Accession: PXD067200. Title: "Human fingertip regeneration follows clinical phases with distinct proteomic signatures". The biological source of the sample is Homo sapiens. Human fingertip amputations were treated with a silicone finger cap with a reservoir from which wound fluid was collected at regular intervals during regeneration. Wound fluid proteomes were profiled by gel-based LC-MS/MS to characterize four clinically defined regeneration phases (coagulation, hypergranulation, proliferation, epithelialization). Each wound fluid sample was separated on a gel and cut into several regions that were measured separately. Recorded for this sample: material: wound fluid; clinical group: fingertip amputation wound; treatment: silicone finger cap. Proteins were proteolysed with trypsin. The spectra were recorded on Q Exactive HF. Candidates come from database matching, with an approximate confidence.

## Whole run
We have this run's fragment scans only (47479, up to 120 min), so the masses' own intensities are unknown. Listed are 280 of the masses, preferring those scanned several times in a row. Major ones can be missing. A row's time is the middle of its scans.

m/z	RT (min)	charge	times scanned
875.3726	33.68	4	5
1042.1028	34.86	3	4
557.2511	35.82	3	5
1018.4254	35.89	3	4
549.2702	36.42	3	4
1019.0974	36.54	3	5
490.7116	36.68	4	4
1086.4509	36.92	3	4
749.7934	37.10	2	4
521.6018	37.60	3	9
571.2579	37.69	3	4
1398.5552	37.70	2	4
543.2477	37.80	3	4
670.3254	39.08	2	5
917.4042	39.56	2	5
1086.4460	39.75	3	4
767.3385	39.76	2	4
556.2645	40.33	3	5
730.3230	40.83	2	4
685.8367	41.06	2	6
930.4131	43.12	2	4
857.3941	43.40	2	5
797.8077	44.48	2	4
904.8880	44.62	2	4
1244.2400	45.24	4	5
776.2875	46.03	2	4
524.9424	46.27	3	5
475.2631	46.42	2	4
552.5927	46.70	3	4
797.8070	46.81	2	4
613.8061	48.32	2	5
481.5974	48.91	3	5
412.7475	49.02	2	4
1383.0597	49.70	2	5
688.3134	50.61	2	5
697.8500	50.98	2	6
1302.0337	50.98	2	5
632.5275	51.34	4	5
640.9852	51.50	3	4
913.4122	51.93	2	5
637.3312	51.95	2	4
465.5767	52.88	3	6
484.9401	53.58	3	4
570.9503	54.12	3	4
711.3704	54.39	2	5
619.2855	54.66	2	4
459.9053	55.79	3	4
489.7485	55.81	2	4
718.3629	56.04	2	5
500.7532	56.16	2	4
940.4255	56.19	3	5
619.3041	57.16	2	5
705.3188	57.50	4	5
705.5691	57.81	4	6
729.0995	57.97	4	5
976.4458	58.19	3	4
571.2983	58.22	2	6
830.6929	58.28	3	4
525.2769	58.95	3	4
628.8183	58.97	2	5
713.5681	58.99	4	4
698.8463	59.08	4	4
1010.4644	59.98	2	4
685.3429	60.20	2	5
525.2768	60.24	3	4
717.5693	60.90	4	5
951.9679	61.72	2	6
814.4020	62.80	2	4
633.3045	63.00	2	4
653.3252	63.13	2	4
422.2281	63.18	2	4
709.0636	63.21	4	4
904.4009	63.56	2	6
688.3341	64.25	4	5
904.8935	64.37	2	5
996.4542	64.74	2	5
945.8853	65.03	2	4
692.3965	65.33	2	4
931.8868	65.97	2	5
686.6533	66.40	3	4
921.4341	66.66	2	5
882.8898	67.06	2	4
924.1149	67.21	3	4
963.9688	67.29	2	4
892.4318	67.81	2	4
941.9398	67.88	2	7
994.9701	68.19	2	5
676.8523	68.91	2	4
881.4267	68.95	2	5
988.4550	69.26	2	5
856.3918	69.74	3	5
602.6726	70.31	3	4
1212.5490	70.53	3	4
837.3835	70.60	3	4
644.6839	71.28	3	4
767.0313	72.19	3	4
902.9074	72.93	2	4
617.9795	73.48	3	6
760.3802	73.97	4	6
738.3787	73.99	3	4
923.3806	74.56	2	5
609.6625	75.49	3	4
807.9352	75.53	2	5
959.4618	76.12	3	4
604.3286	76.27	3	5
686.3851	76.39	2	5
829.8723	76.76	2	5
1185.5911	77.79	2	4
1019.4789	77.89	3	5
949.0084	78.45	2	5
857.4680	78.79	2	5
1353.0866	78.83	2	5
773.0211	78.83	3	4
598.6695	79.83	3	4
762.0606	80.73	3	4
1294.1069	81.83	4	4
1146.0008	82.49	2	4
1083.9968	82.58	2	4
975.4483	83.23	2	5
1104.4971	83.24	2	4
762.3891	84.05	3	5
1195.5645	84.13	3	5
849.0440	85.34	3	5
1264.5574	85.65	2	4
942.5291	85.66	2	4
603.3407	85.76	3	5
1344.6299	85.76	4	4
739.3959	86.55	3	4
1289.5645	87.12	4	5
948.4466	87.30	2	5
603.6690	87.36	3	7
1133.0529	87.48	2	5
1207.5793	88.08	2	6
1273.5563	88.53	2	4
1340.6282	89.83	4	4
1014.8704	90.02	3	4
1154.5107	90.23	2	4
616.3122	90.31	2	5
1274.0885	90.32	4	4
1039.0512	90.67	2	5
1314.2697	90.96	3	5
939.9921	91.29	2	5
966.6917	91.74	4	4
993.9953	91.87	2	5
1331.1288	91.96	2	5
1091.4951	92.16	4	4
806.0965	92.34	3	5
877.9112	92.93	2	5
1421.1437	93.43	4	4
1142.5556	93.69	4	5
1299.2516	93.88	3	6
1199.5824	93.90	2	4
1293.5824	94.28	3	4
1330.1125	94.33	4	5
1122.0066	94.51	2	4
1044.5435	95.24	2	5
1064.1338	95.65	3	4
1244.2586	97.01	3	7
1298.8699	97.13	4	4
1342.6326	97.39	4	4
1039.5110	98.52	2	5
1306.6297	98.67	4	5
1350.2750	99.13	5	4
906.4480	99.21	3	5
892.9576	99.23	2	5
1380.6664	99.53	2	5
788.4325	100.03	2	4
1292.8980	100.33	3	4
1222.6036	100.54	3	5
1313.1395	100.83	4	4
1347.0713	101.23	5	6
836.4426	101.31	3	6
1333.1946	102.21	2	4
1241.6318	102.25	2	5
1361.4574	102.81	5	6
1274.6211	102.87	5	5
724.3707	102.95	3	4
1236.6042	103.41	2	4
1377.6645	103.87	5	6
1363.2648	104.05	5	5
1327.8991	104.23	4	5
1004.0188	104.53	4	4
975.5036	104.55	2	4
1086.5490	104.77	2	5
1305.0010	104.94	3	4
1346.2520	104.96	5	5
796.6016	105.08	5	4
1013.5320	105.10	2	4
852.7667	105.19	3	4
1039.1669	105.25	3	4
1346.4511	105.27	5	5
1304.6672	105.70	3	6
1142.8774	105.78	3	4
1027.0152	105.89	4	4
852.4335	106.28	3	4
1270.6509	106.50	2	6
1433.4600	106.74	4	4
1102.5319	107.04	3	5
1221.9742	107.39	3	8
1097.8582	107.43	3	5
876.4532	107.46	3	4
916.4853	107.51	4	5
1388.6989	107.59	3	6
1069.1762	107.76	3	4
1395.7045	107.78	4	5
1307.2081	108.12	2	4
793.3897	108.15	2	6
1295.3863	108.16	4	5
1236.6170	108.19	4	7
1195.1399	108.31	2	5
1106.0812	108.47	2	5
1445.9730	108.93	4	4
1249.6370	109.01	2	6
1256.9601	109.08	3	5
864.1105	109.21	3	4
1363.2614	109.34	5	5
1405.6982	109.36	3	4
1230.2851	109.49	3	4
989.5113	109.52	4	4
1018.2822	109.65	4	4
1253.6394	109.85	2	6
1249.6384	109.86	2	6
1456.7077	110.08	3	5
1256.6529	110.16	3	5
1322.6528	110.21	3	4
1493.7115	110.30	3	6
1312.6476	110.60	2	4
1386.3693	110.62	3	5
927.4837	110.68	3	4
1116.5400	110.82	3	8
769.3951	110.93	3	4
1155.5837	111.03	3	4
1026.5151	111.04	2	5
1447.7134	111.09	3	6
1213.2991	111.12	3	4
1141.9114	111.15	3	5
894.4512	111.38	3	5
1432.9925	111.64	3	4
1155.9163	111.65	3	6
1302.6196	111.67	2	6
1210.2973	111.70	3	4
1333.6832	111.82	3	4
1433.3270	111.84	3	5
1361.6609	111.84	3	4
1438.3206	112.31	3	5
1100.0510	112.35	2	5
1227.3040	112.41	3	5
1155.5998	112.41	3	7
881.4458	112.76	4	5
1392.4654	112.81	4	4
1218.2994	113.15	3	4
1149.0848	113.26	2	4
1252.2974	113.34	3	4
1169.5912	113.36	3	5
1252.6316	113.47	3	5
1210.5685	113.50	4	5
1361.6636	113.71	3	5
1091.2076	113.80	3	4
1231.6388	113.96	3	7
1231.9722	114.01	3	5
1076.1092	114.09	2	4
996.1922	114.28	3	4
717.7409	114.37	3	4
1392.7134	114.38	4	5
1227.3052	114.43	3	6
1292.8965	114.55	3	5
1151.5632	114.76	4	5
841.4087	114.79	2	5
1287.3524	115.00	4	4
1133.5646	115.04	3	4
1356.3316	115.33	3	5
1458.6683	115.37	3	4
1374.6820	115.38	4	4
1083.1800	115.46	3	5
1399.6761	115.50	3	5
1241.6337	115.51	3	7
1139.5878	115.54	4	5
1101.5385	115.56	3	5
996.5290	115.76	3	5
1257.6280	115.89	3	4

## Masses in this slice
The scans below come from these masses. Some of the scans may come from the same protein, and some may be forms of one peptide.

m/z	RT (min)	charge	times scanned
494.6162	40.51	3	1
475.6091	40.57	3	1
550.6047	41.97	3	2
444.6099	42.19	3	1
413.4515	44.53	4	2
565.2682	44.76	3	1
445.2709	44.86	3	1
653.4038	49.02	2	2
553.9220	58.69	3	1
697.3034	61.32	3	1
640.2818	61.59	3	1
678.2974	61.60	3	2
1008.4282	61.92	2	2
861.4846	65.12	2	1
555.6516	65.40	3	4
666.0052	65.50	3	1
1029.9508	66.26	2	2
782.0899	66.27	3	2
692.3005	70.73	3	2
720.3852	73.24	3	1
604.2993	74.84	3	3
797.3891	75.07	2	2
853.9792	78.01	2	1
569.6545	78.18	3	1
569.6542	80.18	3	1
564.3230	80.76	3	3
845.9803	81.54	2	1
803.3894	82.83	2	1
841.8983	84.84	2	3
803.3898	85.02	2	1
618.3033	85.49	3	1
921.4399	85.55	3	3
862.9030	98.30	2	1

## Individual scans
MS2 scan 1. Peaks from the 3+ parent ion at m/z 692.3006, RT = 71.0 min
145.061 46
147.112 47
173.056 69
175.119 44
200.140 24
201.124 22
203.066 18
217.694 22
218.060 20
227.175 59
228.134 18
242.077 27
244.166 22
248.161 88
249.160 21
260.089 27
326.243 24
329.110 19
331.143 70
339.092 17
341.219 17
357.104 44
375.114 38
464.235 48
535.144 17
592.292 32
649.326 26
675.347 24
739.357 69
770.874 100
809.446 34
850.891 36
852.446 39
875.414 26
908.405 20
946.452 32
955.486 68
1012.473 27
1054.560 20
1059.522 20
Ranking:
  NGSDC(+57.02)PDK(+42.01)FC(+57.02)LFQSETK - 0.20
  (+42.01)-NGSDC(+57.02)PDKFC(+57.02)LFQSETK - 0.15
Too few site-determining ions to place the modification firmly.
Source protein: Lactotransferrin (LTF, P02788), if the peptide is right
Assigned peaks, assuming the first: y1 (147.112); y2 (248.161); y4 (464.235); y5 (592.292); y6 (739.357); y7 (852.446); y8 (1012.473); b3-NH3 (242.077); b4-NH3 (357.104); internal-GSD (260.089)

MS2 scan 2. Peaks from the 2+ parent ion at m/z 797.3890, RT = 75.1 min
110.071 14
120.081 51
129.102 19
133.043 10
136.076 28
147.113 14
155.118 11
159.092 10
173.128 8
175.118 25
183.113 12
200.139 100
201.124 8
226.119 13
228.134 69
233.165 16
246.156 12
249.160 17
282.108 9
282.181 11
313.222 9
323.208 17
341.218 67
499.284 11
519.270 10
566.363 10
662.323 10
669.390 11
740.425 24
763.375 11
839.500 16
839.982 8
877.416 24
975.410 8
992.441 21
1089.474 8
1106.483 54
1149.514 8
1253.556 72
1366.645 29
Ranking:
  NLLFNDNTE(+14.02)C(+57.02)LAR - 0.90
Source protein: Lactotransferrin (LTF, P02788)
Assigned peaks: y1 (175.118); y2 (246.156); y4 (519.270); y5 (662.323); y6 (763.375); y7 (877.416); y8 (992.441); y9 (1106.483); y10 (1253.556); y11 (1366.645); b2 (228.134); b3 (341.218); y8-NH3 (975.410); y9-NH3 (1089.474); b3-H2O (323.208); a2 (200.139); a3 (313.222); F immonium (120.081); C(cam) immonium (133.043)

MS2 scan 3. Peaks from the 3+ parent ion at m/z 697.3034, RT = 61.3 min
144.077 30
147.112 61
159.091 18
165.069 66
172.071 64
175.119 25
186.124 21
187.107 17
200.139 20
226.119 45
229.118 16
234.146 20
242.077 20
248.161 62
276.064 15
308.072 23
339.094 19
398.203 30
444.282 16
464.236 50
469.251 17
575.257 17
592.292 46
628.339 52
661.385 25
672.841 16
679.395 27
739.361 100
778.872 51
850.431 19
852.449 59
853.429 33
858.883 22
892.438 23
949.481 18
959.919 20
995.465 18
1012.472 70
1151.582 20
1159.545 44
Ranking:
  NGSDC(+57.02)PDK(+57.02)FC(+57.02)LFQSETK - 0.80
  NGSDC(+57.02)PD(+57.02)KFC(+57.02)LFQSETK - 0.10
Too few site-determining ions to place the modification firmly.
Source protein: Lactotransferrin (LTF, P02788)
Assigned peaks, assuming the first: y1 (147.112); y2 (248.161); y4 (464.236); y5 (592.292); y6 (739.361); y7 (852.449); y8 (1012.472); y9 (1159.545); y10++ (672.841); y12++ (778.872); y13++ (858.883); y15++ (959.919); b2 (172.071); b3-NH3 (242.077); a2 (144.077); internal-DC(+57.02) (276.064); internal-PDK(+57.02) (398.203)

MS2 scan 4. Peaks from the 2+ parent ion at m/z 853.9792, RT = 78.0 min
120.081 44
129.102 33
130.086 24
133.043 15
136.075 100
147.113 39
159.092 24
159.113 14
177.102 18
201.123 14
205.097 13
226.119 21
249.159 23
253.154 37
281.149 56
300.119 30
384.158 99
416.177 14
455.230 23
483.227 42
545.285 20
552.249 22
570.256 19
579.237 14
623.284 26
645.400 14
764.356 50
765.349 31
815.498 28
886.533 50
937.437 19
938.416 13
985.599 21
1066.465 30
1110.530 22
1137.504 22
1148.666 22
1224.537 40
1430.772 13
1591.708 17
Ranking:
  YLGPQYVAGITNLK(+42.01)K - 0.85
Source protein: Lactotransferrin (LTF, P02788)
Assigned peaks: y1 (147.113); y5 (645.400); y7 (815.498); y8 (886.533); y9 (985.599); y10 (1148.666); y1-H2O (129.102); y1-NH3 (130.086); a2 (249.159); Y immonium (136.075)

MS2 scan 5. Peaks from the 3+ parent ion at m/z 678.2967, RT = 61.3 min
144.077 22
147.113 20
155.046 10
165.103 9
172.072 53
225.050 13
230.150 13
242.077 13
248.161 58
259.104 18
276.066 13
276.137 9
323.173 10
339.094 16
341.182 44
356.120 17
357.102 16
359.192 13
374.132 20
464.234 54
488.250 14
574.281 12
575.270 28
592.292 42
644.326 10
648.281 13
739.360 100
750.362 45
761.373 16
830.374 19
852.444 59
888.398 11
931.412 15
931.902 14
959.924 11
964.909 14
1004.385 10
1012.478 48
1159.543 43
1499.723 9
Ranking:
  NGSDC(+57.02)PDKFC(+57.02)LFQSETK - 0.99
Source protein: Lactotransferrin (LTF, P02788)
Assigned peaks: y1 (147.113); y2 (248.161); y4 (464.234); y5 (592.292); y6 (739.360); y7 (852.444); y8 (1012.478); y9 (1159.543); y10++ (644.326); y12 (1499.723); y12++ (750.362); y13++ (830.374); y15++ (931.412); y16++ (959.924); b2 (172.072); b3 (259.104); b4 (374.132); y2-H2O (230.150); y3-H2O (359.192); y5-H2O (574.281); y5-NH3 (575.270); b2-NH3 (155.046); b3-NH3 (242.077); b4-H2O (356.120); b4-NH3 (357.102); b9-NH3 (1004.385); a2 (144.077); internal-DC(+57.02) (276.066); internal-FQ (276.137); internal-PDK (341.182); internal-PDKF (488.250); internal-PDKFC(+57.02) (648.281)

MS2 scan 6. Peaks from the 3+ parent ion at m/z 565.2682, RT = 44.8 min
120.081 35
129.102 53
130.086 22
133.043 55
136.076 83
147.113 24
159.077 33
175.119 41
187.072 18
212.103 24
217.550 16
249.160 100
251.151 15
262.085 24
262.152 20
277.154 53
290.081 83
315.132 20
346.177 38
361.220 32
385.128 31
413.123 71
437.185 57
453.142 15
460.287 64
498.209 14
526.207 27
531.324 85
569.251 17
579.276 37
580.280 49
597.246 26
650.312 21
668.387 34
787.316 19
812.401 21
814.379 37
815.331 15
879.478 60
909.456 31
Ranking:
  (+27.99)-SC(+57.02)HLAM(+15.99)APNHAVVSR - 0.65
  S(+27.99)C(+57.02)HLAM(+15.99)APNHAVVSR - 0.25
Too few site-determining ions to place the modification firmly.
Source protein: Lactotransferrin (LTF, P02788)
Assigned peaks, assuming the first: y1 (175.119); y2 (262.152); y3 (361.220); y4 (460.287); y5 (531.324); y6 (668.387); y8 (879.478); b3 (413.123); b4 (526.207); b5 (597.246); a3 (385.128); a4 (498.209); a5 (569.251); C(cam) immonium (133.043)

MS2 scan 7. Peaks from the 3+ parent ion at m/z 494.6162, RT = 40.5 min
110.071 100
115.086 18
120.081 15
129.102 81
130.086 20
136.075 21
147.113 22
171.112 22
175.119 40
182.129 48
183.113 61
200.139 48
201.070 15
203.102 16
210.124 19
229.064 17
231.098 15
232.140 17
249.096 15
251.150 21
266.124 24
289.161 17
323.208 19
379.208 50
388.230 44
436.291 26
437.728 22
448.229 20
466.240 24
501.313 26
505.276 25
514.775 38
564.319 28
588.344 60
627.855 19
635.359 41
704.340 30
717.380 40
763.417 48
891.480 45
Ranking:
  QVLLHQQAK(+57.02)FGR - 0.90
Source protein: Lactotransferrin (LTF, P02788)
Assigned peaks: y1 (175.119); y2 (232.140); y3 (379.208); y4 (564.319); y5 (635.359); y6 (763.417); y7 (891.480); y8++ (514.775); y10++ (627.855); y7-NH3++ (437.728); b2-H2O (210.124); b3-H2O (323.208); b4-H2O (436.291); a2 (200.139); internal-LH (251.150); internal-HQ (266.124); H immonium (110.071); F immonium (120.081)

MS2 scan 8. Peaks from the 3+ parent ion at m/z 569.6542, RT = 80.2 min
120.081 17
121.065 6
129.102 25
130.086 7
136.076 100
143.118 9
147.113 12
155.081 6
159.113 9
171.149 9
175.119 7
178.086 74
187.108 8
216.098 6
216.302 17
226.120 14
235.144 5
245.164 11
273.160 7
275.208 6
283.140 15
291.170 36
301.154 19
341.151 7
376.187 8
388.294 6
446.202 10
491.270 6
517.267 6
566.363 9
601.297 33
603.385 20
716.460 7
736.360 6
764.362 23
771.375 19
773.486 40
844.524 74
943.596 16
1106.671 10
Ranking:
  (+42.01)-YLGPQYVAGITNLKK - 0.90
Source protein: Lactotransferrin (LTF, P02788)
Assigned peaks: y1 (147.113); y2 (275.208); y3 (388.294); y5 (603.385); y6 (716.460); y7 (773.486); y8 (844.524); y9 (943.596); y10 (1106.671); b3 (376.187); b5 (601.297); b6 (764.362); y1-H2O (129.102); y1-NH3 (130.086); b2-H2O (301.154); a1 (178.086); a2 (291.170); internal-GP (155.081); internal-TN (216.098); internal-PQ (226.120); internal-GPQ (283.140); internal-GPQY (446.202); Y immonium (136.076)

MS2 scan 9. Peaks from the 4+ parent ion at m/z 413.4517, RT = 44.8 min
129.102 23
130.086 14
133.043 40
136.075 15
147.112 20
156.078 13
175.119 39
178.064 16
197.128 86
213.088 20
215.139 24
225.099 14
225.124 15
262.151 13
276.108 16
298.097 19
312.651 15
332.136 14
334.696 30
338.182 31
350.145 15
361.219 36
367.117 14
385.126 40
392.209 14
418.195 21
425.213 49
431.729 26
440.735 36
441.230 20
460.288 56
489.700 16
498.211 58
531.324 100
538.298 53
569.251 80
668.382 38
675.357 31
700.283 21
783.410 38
Ranking:
  SC(+57.02)HLAMAPN(+0.98)HAVVSR - 0.99
Source protein: Lactotransferrin (LTF, P02788)
Assigned peaks: y1 (175.119); y2 (262.151); y3 (361.219); y4 (460.288); y5 (531.324); y6 (668.382); y6++ (334.696); y7 (783.410); y7++ (392.209); y8++ (440.735); b3 (385.126); b4 (498.211); b5 (569.251); b6 (700.283); y8-H2O++ (431.729); b3-H2O (367.117); internal-PN(+0.98) (213.088); internal-C(+57.02)H (298.097); internal-PN(+0.98)H (350.145); C(cam) immonium (133.043)

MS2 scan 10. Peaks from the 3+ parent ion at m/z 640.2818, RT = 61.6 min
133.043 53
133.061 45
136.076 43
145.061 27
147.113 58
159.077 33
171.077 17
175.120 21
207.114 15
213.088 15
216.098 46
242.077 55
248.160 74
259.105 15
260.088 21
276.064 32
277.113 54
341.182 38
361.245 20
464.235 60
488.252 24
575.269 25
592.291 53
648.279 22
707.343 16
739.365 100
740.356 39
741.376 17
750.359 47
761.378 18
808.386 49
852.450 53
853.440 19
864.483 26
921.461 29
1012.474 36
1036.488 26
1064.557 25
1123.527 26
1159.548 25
Relative to scan 5, the neutral mass is about 114.04 Da lighter. The peaks in common include that scan's y2, y4, y5, y6, y7, y8, y9 and y12++. Shifted by that mass: that scan's b3 to 145.061 (b2 here), b4 to 260.088 (b3 here).
Ranking:
  GSDC(+57.02)PDKFC(+57.02)LFQSETK - 0.99
Source protein: Lactotransferrin (LTF, P02788)
Assigned peaks: y1 (147.113); y2 (248.160); y4 (464.235); y5 (592.291); y6 (739.365); y7 (852.450); y8 (1012.474); y9 (1159.548); y12++ (750.359); b2 (145.061); b3 (260.088); y5-NH3 (575.269); b3-H2O (242.077); internal-PD (213.088); internal-QS (216.098); internal-DC(+57.02) (276.064); internal-PDK (341.182); internal-PDKF (488.252); internal-PDKFC(+57.02) (648.279); C(cam) immonium (133.043)

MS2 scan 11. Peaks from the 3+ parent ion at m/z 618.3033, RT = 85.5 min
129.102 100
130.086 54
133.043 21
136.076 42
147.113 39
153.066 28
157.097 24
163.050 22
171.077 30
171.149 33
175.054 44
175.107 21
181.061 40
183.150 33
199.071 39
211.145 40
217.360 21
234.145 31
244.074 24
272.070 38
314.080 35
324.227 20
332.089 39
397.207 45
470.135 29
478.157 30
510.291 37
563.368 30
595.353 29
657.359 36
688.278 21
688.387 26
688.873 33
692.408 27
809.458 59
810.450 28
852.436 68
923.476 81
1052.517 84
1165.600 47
Ranking:
  (+42.01)-C(+57.02)STSPLLEAC(+57.02)EFLRK - 0.90
Source protein: Lactotransferrin (LTF, P02788)
Assigned peaks: y1 (147.113); y4 (563.368); y5 (692.408); y6 (852.436); y7 (923.476); y8 (1052.517); y9 (1165.600); b4 (478.157); y1-H2O (129.102); y1-NH3 (130.086); b2-H2O (272.070); a1 (175.054); internal-PLL (324.227); C(cam) immonium (133.043)

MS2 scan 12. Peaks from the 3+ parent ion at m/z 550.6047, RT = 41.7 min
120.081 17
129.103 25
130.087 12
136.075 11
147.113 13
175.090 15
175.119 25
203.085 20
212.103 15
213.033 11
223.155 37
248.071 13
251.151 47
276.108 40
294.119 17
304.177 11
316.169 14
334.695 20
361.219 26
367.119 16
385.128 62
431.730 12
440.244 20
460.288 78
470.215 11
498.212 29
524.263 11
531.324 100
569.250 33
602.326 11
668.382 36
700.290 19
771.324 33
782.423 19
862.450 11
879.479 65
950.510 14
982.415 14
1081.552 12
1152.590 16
Against scan 9, the neutral mass is about 0.99 Da lighter. The peaks in common include that scan's b5, b6, y1, y3, y4, y5, y6 and y6++. Shifted by that mass, divided by the ion's charge: scan 9's y7 to 782.423, y8++ to 440.244.
Ranking:
  SC(+57.02)HLAMAPNHAVVSR - 0.99
Source protein: Lactotransferrin (LTF, P02788)
Assigned peaks: y1 (175.119); y3 (361.219); y4 (460.288); y5 (531.324); y6 (668.382); y6++ (334.695); y7 (782.423); y8 (879.479); y8++ (440.244); y9 (950.510); y10 (1081.552); y11 (1152.590); b2 (248.071); b3 (385.128); b4 (498.212); b5 (569.250); b6 (700.290); b7 (771.324); b9 (982.415); y8-NH3 (862.450); y8-NH3++ (431.730); b3-H2O (367.119); a4 (470.215); internal-AM-CO (175.090); internal-AM (203.085); internal-PN (212.103); internal-HL-CO (223.155); internal-HL (251.151); internal-LAM (316.169)

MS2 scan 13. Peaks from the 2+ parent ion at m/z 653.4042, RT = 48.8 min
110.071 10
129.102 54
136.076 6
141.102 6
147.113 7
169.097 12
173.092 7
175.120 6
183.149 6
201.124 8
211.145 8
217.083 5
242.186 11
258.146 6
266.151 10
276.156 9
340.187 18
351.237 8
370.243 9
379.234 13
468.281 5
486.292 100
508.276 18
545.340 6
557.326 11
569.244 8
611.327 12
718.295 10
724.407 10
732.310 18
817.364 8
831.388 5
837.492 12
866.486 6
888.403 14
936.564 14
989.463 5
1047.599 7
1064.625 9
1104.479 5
Ranking:
  LKQVLLHQQAK - 0.99
Source protein: Lactotransferrin (LTF, P02788)
Assigned peaks: y1 (147.113); y5 (611.327); y6 (724.407); y7 (837.492); y8 (936.564); y9 (1064.625); b2 (242.186); b3 (370.243); y1-H2O (129.102); y2-NH3 (201.124); y9-NH3 (1047.599); H immonium (110.071)

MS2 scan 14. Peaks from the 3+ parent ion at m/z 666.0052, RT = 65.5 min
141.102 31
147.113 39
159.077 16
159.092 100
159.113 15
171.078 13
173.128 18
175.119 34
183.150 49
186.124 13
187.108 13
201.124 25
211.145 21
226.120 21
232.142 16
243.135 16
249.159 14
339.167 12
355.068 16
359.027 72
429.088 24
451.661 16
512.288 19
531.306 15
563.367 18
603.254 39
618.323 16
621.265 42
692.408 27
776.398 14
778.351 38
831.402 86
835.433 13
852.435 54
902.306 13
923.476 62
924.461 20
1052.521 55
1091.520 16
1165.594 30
Relative to scan 11, this peptide measures about 143.11 Da heavier. Recurring here: that scan's y1, y4, y5, y6, y7, y8 and y9. Shifted by that mass: that scan's b4 to 621.265 (b5 here).
Ranking:
  (+57.02)-KC(+57.02)STSPLLEAC(+57.02)EFLRK - 0.60
  K(+57.02)C(+57.02)STSPLLEAC(+57.02)EFLRK - 0.25
Too few site-determining ions to place the modification firmly.
Source protein: Lactotransferrin (LTF, P02788)
Assigned peaks, assuming the first: y1 (147.113); y4 (563.367); y5 (692.408); y6 (852.435); y7 (923.476); y8 (1052.521); y9 (1165.594); b1 (186.124); b5 (621.265); b7 (831.402); b5-H2O (603.254)

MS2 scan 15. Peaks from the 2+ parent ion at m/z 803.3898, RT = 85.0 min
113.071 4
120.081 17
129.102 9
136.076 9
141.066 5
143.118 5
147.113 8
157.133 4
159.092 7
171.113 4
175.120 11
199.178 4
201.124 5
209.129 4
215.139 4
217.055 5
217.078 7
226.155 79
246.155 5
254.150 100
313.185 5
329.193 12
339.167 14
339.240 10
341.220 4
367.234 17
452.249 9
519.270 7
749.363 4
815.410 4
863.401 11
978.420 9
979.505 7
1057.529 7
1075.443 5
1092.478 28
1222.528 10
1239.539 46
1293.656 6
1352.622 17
Against scan 2, the neutral mass is about 12.00 Da heavier. The peaks in common include scan 2's y1, y2 and y4.
Ranking:
  (+26.02)-NLLFNDNTEC(+57.02)LAR - 0.85
Source protein: Lactotransferrin (LTF, P02788)
Assigned peaks: y1 (175.120); y2 (246.155); y4 (519.270); y6 (749.363); y7 (863.401); y8 (978.420); y9 (1092.478); y10 (1239.539); y11 (1352.622); b1 (141.066); b2 (254.150); b3 (367.234); y9-NH3 (1075.443); y10-NH3 (1222.528); a1 (113.071); a2 (226.155); a3 (339.240); F immonium (120.081)

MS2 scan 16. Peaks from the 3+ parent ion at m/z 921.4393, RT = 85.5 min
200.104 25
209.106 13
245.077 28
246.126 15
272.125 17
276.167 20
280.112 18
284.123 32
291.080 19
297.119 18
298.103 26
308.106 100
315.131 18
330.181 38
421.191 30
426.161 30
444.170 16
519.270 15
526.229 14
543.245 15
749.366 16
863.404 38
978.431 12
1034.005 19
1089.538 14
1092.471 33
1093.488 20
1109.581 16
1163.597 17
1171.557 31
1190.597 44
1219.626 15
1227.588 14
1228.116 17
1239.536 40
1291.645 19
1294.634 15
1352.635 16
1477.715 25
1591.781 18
Ranking: no reliable match

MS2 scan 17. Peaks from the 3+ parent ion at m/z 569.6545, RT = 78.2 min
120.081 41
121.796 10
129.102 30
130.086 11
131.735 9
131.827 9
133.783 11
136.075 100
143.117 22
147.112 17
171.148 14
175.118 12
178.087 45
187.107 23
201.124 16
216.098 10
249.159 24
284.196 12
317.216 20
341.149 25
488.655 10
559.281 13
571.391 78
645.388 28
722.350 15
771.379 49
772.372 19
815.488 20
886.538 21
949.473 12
The same neutral mass as scan 4, in a different charge state and at about the same time. The peaks in common include scan 4's y1, y5, y7 and y8.
Ranking:
  YLGPQYVAGITNLK(+42.01)K - 0.90
Source protein: Lactotransferrin (LTF, P02788)
Assigned peaks: y1 (147.112); y2 (317.216); y5 (645.388); y7 (815.488); y8 (886.538); b5 (559.281); b6 (722.350); b9 (949.473); y1-H2O (129.102); y1-NH3 (130.086); a2 (249.159); Y immonium (136.075); K(ac) immonium (143.117)

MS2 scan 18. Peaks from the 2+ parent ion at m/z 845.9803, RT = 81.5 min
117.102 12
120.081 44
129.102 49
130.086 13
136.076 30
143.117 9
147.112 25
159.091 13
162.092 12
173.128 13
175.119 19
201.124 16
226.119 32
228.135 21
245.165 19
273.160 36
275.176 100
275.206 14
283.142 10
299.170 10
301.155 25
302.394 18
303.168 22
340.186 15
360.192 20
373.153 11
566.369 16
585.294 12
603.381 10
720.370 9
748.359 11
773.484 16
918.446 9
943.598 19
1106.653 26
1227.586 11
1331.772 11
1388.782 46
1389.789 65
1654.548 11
Compared with scan 8, the neutral mass is about 15.99 Da lighter. Shared peaks include scan 8's y1, y2, y5, y7, y9 and y10. Moved by the same mass: scan 8's b3 to 360.192, b5 to 585.294, b6 to 748.359.
Ranking:
  (+26.02)-YLGPQYVAGITNLKK - 0.85
Source protein: Lactotransferrin (LTF, P02788)
Assigned peaks: y1 (147.112); y2 (275.206); y5 (603.381); y7 (773.484); y9 (943.598); y10 (1106.653); y12 (1331.772); y13 (1388.782); b2 (303.168); b3 (360.192); b5 (585.294); b6 (748.359); y1-H2O (129.102); y1-NH3 (130.086); a1 (162.092); a2 (275.176); a6 (720.370); internal-PQ (226.119); internal-NL (228.135); internal-GPQ (283.142); Y immonium (136.076); y13 iso1 (1389.789)

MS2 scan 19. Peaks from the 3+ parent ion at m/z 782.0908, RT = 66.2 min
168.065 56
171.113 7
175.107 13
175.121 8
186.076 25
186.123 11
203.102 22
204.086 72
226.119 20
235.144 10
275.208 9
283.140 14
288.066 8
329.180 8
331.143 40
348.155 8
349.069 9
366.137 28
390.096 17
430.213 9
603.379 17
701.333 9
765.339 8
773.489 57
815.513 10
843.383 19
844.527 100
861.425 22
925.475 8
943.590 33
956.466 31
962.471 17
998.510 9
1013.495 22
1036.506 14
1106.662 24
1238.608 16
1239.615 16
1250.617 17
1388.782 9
Against scan 8, this peptide measures about 637.31 Da heavier. The peaks in common include scan 8's y2, y5, y7, y8, y9 and y10. Shifted by that mass: scan 8's b3 to 1013.495 (b8 here), b5 to 1238.608 (b10 here).
Ranking:
  TTYEK(+57.02)YLGPQYVAGITNLKK - 0.55
  TTYE(+57.02)KYLGPQYVAGITNLKK - 0.20
Too few site-determining ions to place the modification firmly.
Source protein: Lactotransferrin (LTF, P02788), if the peptide is right
Assigned peaks, assuming the first: y2 (275.208); y5 (603.379); y7 (773.489); y8 (844.527); y9 (943.590); y10 (1106.662); y13 (1388.782); b2 (203.102); b6 (843.383); b7 (956.466); b8 (1013.495); b10 (1238.608); b11++ (701.333); b3-H2O (348.155); a2 (175.107); internal-LG (171.113); internal-PQ (226.119); internal-GPQ (283.140); internal-ITN (329.180); b10 iso1 (1239.615)

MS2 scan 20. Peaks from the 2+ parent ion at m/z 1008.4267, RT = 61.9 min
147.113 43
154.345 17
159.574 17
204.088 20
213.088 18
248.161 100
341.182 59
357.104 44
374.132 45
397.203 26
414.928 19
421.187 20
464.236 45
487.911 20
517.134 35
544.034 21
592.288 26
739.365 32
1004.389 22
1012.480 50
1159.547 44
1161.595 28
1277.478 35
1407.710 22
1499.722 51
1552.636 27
Against scan 5, the neutral mass is about 17.03 Da lighter. Shared peaks include scan 5's y1, y2, y4, y5, y6, y8, y9 and y12. Moved by the same mass: scan 5's b4 to 357.104.
Ranking:
  N(-17.03)GSDC(+57.02)PDKFC(+57.02)LFQSETK - 0.70
Source protein: Lactotransferrin (LTF, P02788), if the peptide is right
Assigned peaks: y1 (147.113); y2 (248.161); y4 (464.236); y5 (592.288); y6 (739.365); y8 (1012.480); y9 (1159.547); y12 (1499.722); b4 (357.104); b5 (517.134); b9 (1004.389); b13 (1552.636); internal-PD (213.088); internal-PDK (341.182)

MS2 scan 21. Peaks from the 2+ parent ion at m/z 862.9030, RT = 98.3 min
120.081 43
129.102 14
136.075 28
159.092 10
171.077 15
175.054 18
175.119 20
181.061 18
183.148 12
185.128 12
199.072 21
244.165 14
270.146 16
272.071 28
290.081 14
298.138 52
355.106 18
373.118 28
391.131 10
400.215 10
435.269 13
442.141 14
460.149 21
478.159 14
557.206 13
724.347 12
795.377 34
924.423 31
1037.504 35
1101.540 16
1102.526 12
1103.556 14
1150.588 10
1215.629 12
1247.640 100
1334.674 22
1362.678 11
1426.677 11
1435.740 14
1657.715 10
Compared with scan 11, the neutral mass is about 128.10 Da lighter. The peaks in common include scan 11's b4. Moved by the same mass: that scan's y4 to 435.269 (y3 here), y6 to 724.347 (y5 here), y7 to 795.377 (y6 here), y8 to 924.423 (y7 here), y9 to 1037.504 (y8 here).
Ranking:
  (+42.01)-C(+57.02)STSPLLEAC(+57.02)EFLR - 0.90
Source protein: Lactotransferrin (LTF, P02788)
Assigned peaks: y1 (175.119); y3 (435.269); y5 (724.347); y6 (795.377); y7 (924.423); y8 (1037.504); y9 (1150.588); y10 (1247.640); y11 (1334.674); y12 (1435.740); b2 (290.081); b3 (391.131); b4 (478.159); b2-H2O (272.071); b3-H2O (373.118); b4-H2O (460.149); b5-H2O (557.206); a1 (175.054); F immonium (120.081)

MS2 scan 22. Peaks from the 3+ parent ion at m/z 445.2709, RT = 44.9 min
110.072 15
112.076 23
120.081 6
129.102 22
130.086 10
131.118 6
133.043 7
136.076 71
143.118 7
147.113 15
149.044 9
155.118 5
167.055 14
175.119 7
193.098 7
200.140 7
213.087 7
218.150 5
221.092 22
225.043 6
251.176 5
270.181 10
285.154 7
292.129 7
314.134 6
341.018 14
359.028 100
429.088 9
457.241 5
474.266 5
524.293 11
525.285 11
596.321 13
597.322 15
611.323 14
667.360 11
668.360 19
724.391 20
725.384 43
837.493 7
Against scan 13, the neutral mass is about 28.00 Da heavier. Shared peaks include scan 13's y1, y5 and y7. Moved by the same mass: scan 13's b2 to 270.181.
Ranking:
  LK(+27.99)QVLLHQQAK - 0.55
  (+27.99)-LKQVLLHQQAK - 0.20
Too few site-determining ions to place the modification firmly.
Source protein: Lactotransferrin (LTF, P02788), if the peptide is right
Assigned peaks, assuming the first: y1 (147.113); y2 (218.150); y4 (474.266); y5 (611.323); y7 (837.493); b2 (270.181); y1-H2O (129.102); y1-NH3 (130.086); y2-H2O (200.140); y4-NH3 (457.241); H immonium (110.072)

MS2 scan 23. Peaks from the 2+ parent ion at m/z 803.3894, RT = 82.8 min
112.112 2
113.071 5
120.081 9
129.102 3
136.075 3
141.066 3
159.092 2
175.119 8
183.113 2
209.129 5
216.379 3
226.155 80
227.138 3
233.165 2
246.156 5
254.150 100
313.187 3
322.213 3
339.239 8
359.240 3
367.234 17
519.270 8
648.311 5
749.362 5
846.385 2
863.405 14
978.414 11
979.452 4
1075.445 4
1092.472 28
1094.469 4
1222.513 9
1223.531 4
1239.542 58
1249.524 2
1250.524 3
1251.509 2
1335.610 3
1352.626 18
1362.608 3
The same precursor as scan 15, but 2 min earlier. Recurring here: that scan's y1, y2, y4, y6, y7, y9, y10 and y11.
Ranking:
  (+26.02)-NLLFNDNTEC(+57.02)LAR - 0.85
Source protein: Lactotransferrin (LTF, P02788)
Assigned peaks: y1 (175.119); y2 (246.156); y3 (359.240); y4 (519.270); y5 (648.311); y6 (749.362); y7 (863.405); y9 (1092.472); y10 (1239.542); y11 (1352.626); b1 (141.066); b2 (254.150); b3 (367.234); y9-NH3 (1075.445); y10-NH3 (1222.513); y11-NH3 (1335.610); a1 (113.071); a2 (226.155); a3 (339.239); F immonium (120.081)

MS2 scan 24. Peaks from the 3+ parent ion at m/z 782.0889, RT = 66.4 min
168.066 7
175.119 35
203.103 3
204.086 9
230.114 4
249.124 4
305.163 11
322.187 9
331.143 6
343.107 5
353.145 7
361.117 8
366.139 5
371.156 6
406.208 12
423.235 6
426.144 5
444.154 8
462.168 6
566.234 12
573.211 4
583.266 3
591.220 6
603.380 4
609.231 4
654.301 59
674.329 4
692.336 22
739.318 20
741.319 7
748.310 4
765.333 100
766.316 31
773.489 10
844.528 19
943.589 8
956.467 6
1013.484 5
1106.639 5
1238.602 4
Ranking:
  TTYEK(+57.02)YLGPQYVAGITNLKK - 0.25
  TTYE(+57.02)KYLGPQYVAGITNLKK - 0.10
Too few site-determining ions to place the modification firmly.
Source protein: Lactotransferrin (LTF, P02788), if the peptide is right
Assigned peaks, assuming the first: y5 (603.380); y7 (773.489); y8 (844.528); y9 (943.589); y10 (1106.639); b2 (203.103); b7 (956.467); b8 (1013.484); b10 (1238.602); b11-H2O++ (692.336)

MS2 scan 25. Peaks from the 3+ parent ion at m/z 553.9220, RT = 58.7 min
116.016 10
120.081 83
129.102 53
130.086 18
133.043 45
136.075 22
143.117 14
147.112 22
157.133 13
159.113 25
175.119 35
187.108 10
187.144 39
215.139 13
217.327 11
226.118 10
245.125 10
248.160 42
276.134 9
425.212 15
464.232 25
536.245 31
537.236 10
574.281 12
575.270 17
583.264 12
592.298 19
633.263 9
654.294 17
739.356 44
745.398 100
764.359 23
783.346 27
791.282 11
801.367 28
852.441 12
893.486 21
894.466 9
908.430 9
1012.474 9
Relative to scan 10, the neutral mass is about 259.08 Da lighter. Shared peaks include scan 10's y1, y2, y4, y5, y6, y7 and y8.
Ranking:
  C(+57.02)PDKFC(+57.02)LFQSETK - 0.99
Source protein: Lactotransferrin (LTF, P02788)
Assigned peaks: y1 (147.112); y2 (248.160); y4 (464.232); y5 (592.298); y6 (739.356); y7 (852.441); y8 (1012.474); y1-H2O (129.102); y1-NH3 (130.086); y5-H2O (574.281); y5-NH3 (575.270); b6-NH3 (791.282); a1 (133.043); F immonium (120.081)

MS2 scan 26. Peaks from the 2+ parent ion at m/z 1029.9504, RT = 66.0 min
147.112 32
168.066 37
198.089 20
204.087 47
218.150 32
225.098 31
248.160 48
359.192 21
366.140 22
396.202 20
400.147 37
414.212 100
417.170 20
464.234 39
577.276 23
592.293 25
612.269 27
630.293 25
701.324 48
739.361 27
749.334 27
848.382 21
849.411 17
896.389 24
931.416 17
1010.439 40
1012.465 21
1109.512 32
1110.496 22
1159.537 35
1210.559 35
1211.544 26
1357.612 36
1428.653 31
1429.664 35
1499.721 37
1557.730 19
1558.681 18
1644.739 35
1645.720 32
Relative to scan 5, this peptide measures about 26.02 Da heavier. The peaks in common include scan 5's y2, y4, y5, y6, y8, y9, y12 and y15++. Moved by the same mass: scan 5's b2 to 198.089, b4 to 400.147.
Ranking:
  (+26.02)-NGSDC(+57.02)PDKFC(+57.02)LFQSETK - 0.85
Source protein: Lactotransferrin (LTF, P02788)
Assigned peaks: y1 (147.112); y2 (248.160); y4 (464.234); y5 (592.293); y6 (739.361); y8 (1012.465); y9 (1159.537); y12 (1499.721); y15++ (931.416); b2 (198.089); b4 (400.147); y3-H2O (359.192)

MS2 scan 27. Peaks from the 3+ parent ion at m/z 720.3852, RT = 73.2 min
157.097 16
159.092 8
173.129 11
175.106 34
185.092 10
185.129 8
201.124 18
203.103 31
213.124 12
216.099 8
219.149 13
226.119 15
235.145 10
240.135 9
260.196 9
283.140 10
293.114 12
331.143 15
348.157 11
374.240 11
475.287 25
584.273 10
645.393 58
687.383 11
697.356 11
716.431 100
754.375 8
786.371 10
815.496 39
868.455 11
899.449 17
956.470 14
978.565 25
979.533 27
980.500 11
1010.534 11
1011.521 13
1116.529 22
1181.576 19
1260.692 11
Ranking:
  TTYEKYLGPQYVAGITNLK - 0.99
Source protein: Lactotransferrin (LTF, P02788)
Assigned peaks: y2 (260.196); y3 (374.240); y4 (475.287); y6 (645.393); y7 (716.431); y8 (815.496); y9 (978.565); y12 (1260.692); b2 (203.103); b6 (786.371); b7 (899.449); b8 (956.470); b10 (1181.576); b2-H2O (185.092); b3-H2O (348.157); a2 (175.106); internal-TN (216.099); internal-PQ (226.119); internal-GPQ (283.140); internal-YE (293.114); internal-YEKY (584.273)

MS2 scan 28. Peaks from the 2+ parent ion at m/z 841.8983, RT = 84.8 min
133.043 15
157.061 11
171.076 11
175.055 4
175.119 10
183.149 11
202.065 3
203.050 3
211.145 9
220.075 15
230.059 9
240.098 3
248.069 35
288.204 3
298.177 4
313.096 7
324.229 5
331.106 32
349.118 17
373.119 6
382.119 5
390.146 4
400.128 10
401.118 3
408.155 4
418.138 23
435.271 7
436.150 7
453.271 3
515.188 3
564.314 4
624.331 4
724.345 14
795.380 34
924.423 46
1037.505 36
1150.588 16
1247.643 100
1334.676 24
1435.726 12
Compared with scan 21, this peptide measures about 42.01 Da lighter. Recurring here: scan 21's y5, y6, y7, y8, y9, y10, y11 and y12. Moved by the same mass: scan 21's b2 to 248.069, b3 to 349.118, b4 to 436.150.
Ranking:
  C(+57.02)STSPLLEAC(+57.02)EFLR - 0.99
Source protein: Lactotransferrin (LTF, P02788)
Assigned peaks: y1 (175.119); y2 (288.204); y3 (435.271); y4 (564.314); y5 (724.345); y6 (795.380); y7 (924.423); y8 (1037.505); y9 (1150.588); y10 (1247.643); y10++ (624.331); y11 (1334.676); y12 (1435.726); b2 (248.069); b3 (349.118); b4 (436.150); b2-H2O (230.059); b3-H2O (331.106); b4-H2O (418.138); b5-H2O (515.188); a1 (133.043); a2 (220.075); a4 (408.155); internal-PL-CO (183.149); internal-PL (211.145); internal-SPL (298.177); internal-PLL (324.229); internal-PLLE (453.271)

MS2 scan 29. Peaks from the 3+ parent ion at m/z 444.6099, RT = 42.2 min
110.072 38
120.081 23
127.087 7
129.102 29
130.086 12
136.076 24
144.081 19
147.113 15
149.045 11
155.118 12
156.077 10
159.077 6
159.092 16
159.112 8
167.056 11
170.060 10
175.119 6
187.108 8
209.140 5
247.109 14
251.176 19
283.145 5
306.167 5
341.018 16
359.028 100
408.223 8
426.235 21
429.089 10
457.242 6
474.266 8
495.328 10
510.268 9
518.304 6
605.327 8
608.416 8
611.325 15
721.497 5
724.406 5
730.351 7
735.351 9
Against scan 13, this peptide measures about 26.01 Da heavier. The peaks in common include scan 13's y1, y5 and y6.
Ranking:
  (+26.02)-LKQVLLHQQAK - 0.80
Source protein: Lactotransferrin (LTF, P02788), if the peptide is right
Assigned peaks: y1 (147.113); y4 (474.266); y5 (611.325); y5++ (306.167); y6 (724.406); b4 (495.328); b5 (608.416); b6 (721.497); y1-H2O (129.102); y1-NH3 (130.086); y4-NH3 (457.242); b2-NH3 (251.176); H immonium (110.072)

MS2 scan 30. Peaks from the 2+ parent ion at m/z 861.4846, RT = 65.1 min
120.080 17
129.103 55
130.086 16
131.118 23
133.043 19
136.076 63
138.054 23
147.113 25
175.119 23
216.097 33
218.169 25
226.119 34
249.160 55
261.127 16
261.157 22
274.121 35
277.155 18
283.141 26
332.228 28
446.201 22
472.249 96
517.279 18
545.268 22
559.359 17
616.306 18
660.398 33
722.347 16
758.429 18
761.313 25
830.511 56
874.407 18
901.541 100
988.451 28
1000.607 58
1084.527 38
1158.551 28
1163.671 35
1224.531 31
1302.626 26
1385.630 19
Against scan 4, this peptide measures about 15.01 Da heavier. The peaks in common include that scan's y1. Shifted by that mass: scan 4's y5 to 660.398, y7 to 830.511, y8 to 901.541, y9 to 1000.607, y10 to 1163.671.
Ranking:
  YLGPQYVAGITNLK(+57.02)K - 0.90
Source protein: Lactotransferrin (LTF, P02788)
Assigned peaks: y1 (147.113); y2 (332.228); y4 (559.359); y5 (660.398); y7 (830.511); y8 (901.541); y9 (1000.607); y10 (1163.671); b2 (277.155); b6 (722.347); y1-H2O (129.103); y1-NH3 (130.086); a2 (249.160); internal-TN (216.097); internal-PQ (226.119); internal-GPQ (283.141); internal-GPQY (446.201); internal-PQYVAG (616.306); Y immonium (136.076)

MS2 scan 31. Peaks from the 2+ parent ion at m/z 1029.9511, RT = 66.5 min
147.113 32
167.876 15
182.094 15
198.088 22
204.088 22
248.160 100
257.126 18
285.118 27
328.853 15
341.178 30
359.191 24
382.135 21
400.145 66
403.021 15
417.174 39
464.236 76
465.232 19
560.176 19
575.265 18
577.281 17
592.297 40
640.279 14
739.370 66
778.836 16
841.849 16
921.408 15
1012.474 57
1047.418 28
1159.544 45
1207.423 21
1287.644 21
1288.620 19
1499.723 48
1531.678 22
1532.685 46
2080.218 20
Same precursor as scan 26. Shared peaks include scan 26's y1, y2, y4, y5, y6, y8, y9 and y12.
Ranking:
  (+26.02)-NGSDC(+57.02)PDKFC(+57.02)LFQSETK - 0.90
Source protein: Lactotransferrin (LTF, P02788)
Assigned peaks: y1 (147.113); y2 (248.160); y4 (464.236); y5 (592.297); y6 (739.370); y8 (1012.474); y9 (1159.544); y10 (1287.644); y12 (1499.723); b2 (198.088); b3 (285.118); b4 (400.145); b5 (560.176); b9 (1047.418); b14++ (841.849); y3-H2O (359.191); y5-NH3 (575.265); b4-H2O (382.135); a3 (257.126)

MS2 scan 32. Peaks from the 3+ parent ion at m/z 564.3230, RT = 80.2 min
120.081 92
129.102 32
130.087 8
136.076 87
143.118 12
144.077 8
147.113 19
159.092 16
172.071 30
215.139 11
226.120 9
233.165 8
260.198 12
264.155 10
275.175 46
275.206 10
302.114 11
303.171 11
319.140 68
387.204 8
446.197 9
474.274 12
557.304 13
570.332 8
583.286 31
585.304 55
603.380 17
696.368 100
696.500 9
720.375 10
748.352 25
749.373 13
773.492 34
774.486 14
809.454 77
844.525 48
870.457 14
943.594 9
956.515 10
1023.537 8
Same neutral mass as scan 18, at another charge. The peaks in common include scan 18's b2, b5, y1, y2, y5, y7 and y9.
Ranking:
  (+26.02)-YLGPQYVAGITNLKK - 0.90
Source protein: Lactotransferrin (LTF, P02788)
Assigned peaks: y1 (147.113); y2 (275.206); y5 (603.380); y7 (773.492); y8 (844.525); y9 (943.594); b2 (303.171); b5 (585.304); y1-H2O (129.102); y1-NH3 (130.087); a2 (275.175); Y immonium (136.076)

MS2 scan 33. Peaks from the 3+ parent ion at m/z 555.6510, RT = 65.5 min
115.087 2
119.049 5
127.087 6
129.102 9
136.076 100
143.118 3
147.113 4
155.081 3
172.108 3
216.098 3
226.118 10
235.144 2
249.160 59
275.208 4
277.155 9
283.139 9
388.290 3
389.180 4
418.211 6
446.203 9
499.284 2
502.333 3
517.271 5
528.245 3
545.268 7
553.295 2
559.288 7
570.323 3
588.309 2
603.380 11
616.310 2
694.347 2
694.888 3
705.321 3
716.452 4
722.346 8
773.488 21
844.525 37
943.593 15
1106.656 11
Against scan 30, this peptide measures about 57.02 Da lighter. Recurring here: that scan's b2, b6 and y1. Moved by the same mass: that scan's y2 to 275.208, y4 to 502.333, y5 to 603.380, y7 to 773.488, y8 to 844.525.
Ranking:
  YLGPQYVAGITNLKK - 0.99
Source protein: Lactotransferrin (LTF, P02788)
Assigned peaks: y1 (147.113); y2 (275.208); y3 (388.290); y4 (502.333); y5 (603.380); y7 (773.488); y8 (844.525); y9 (943.593); y10 (1106.656); b2 (277.155); b5 (559.288); b6 (722.346); y1-H2O (129.102); b6-NH3 (705.321); a2 (249.160); internal-GP-CO (127.087); internal-GP (155.081); internal-TN (216.098); internal-PQ (226.118); internal-GPQ (283.139); internal-PQY (389.180); internal-GPQY (446.203); internal-PQYVAG (616.310); Y immonium (136.076)

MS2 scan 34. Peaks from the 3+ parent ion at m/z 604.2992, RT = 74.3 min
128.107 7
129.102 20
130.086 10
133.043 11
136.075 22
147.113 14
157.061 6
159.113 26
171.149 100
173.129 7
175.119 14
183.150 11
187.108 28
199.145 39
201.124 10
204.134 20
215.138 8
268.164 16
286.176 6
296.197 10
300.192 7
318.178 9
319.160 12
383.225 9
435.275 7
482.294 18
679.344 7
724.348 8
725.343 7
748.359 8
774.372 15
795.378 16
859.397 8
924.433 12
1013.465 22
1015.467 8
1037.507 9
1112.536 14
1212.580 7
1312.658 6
Compared with scan 28, this peptide measures about 128.09 Da heavier. The peaks in common include scan 28's y1, y3, y5, y6, y7 and y8.
Ranking:
  KC(+57.02)STSPLLEAC(+57.02)EFLR - 0.90
Source protein: Lactotransferrin (LTF, P02788)
Assigned peaks: y1 (175.119); y3 (435.275); y5 (724.348); y6 (795.378); y7 (924.433); y8 (1037.507); b7 (774.372); C(cam) immonium (133.043)

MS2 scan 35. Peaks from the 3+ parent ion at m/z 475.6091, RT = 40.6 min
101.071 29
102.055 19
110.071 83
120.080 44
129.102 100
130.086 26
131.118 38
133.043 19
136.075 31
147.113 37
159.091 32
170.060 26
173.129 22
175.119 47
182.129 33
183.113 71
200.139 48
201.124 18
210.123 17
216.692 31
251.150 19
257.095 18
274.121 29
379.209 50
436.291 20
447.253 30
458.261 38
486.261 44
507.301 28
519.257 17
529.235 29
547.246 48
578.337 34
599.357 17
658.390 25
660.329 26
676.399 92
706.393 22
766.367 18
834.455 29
Against scan 7, this peptide measures about 57.02 Da lighter. Shared peaks include that scan's y1 and y3. Shifted by that mass, divided by the ion's charge: scan 7's y4 to 507.301, y5 to 578.337, y6 to 706.393, y7 to 834.455, y8++ to 486.261.
Ranking:
  QVLLHQQAKFGR - 0.99
Source protein: Lactotransferrin (LTF, P02788)
Assigned peaks: y1 (175.119); y3 (379.209); y4 (507.301); y5 (578.337); y6 (706.393); y7 (834.455); y8++ (486.261); y10++ (599.357); b2-H2O (210.123); b4-H2O (436.291); a1 (101.071); a2 (200.139); H immonium (110.071); F immonium (120.080)

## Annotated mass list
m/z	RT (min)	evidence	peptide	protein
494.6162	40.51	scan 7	QVLLHQQAK(+57.02)FGR	LTF
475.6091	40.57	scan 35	QVLLHQQAKFGR	LTF
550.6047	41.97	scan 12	SC(+57.02)HLAMAPNHAVVSR	LTF
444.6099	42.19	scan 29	(+26.02)-LKQVLLHQQAK (uncertain)	LTF, if the peptide is right
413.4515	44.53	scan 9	SC(+57.02)HLAMAPN(+0.98)HAVVSR	LTF
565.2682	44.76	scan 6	(+27.99)-SC(+57.02)HLAM(+15.99)APNHAVVSR (site uncertain)	LTF
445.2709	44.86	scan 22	LK(+27.99)QVLLHQQAK (uncertain)	LTF, if the peptide is right
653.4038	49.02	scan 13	LKQVLLHQQAK	LTF
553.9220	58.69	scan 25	C(+57.02)PDKFC(+57.02)LFQSETK	LTF
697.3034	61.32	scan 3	NGSDC(+57.02)PDK(+57.02)FC(+57.02)LFQSETK (site uncertain)	LTF
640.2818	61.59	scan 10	GSDC(+57.02)PDKFC(+57.02)LFQSETK	LTF
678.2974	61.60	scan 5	NGSDC(+57.02)PDKFC(+57.02)LFQSETK	LTF
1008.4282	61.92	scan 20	N(-17.03)GSDC(+57.02)PDKFC(+57.02)LFQSETK (uncertain)	LTF, if the peptide is right
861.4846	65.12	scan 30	YLGPQYVAGITNLK(+57.02)K	LTF
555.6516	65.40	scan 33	YLGPQYVAGITNLKK	LTF
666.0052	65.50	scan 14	(+57.02)-KC(+57.02)STSPLLEAC(+57.02)EFLRK (site uncertain)	LTF
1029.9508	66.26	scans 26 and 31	(+26.02)-NGSDC(+57.02)PDKFC(+57.02)LFQSETK	LTF
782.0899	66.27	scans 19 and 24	TTYEK(+57.02)YLGPQYVAGITNLKK (uncertain)	LTF, if the peptide is right
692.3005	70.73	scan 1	NGSDC(+57.02)PDK(+42.01)FC(+57.02)LFQSETK (only a guess)	LTF, if the peptide is right
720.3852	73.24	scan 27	TTYEKYLGPQYVAGITNLK	LTF
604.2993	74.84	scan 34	KC(+57.02)STSPLLEAC(+57.02)EFLR	LTF
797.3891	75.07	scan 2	NLLFNDNTE(+14.02)C(+57.02)LAR	LTF
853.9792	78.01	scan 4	YLGPQYVAGITNLK(+42.01)K	LTF
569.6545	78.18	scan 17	YLGPQYVAGITNLK(+42.01)K	LTF
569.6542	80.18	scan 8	(+42.01)-YLGPQYVAGITNLKK	LTF
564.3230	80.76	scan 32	(+26.02)-YLGPQYVAGITNLKK	LTF
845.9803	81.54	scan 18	(+26.02)-YLGPQYVAGITNLKK	LTF
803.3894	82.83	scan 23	(+26.02)-NLLFNDNTEC(+57.02)LAR	LTF
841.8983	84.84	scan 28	C(+57.02)STSPLLEAC(+57.02)EFLR	LTF
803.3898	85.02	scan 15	(+26.02)-NLLFNDNTEC(+57.02)LAR	LTF
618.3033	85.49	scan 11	(+42.01)-C(+57.02)STSPLLEAC(+57.02)EFLRK	LTF
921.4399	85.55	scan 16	unknown	-
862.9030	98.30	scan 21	(+42.01)-C(+57.02)STSPLLEAC(+57.02)EFLR	LTF

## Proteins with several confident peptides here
- Scans 2, 3, 4, 5, 6, 7, 8, 9, 10, 11, 12, 13, 14, 15, 17, 18, 21, 23, 25, 26, 27, 28, 30, 31, 32, 33, 34 and 35: 13 peptides of Lactotransferrin (LTF, P02788). These scans cover residues 607-621, 628-671 and 676-710 of its 710 residues. Scans 1, 19, 20, 22, 24 and 29 may belong here too.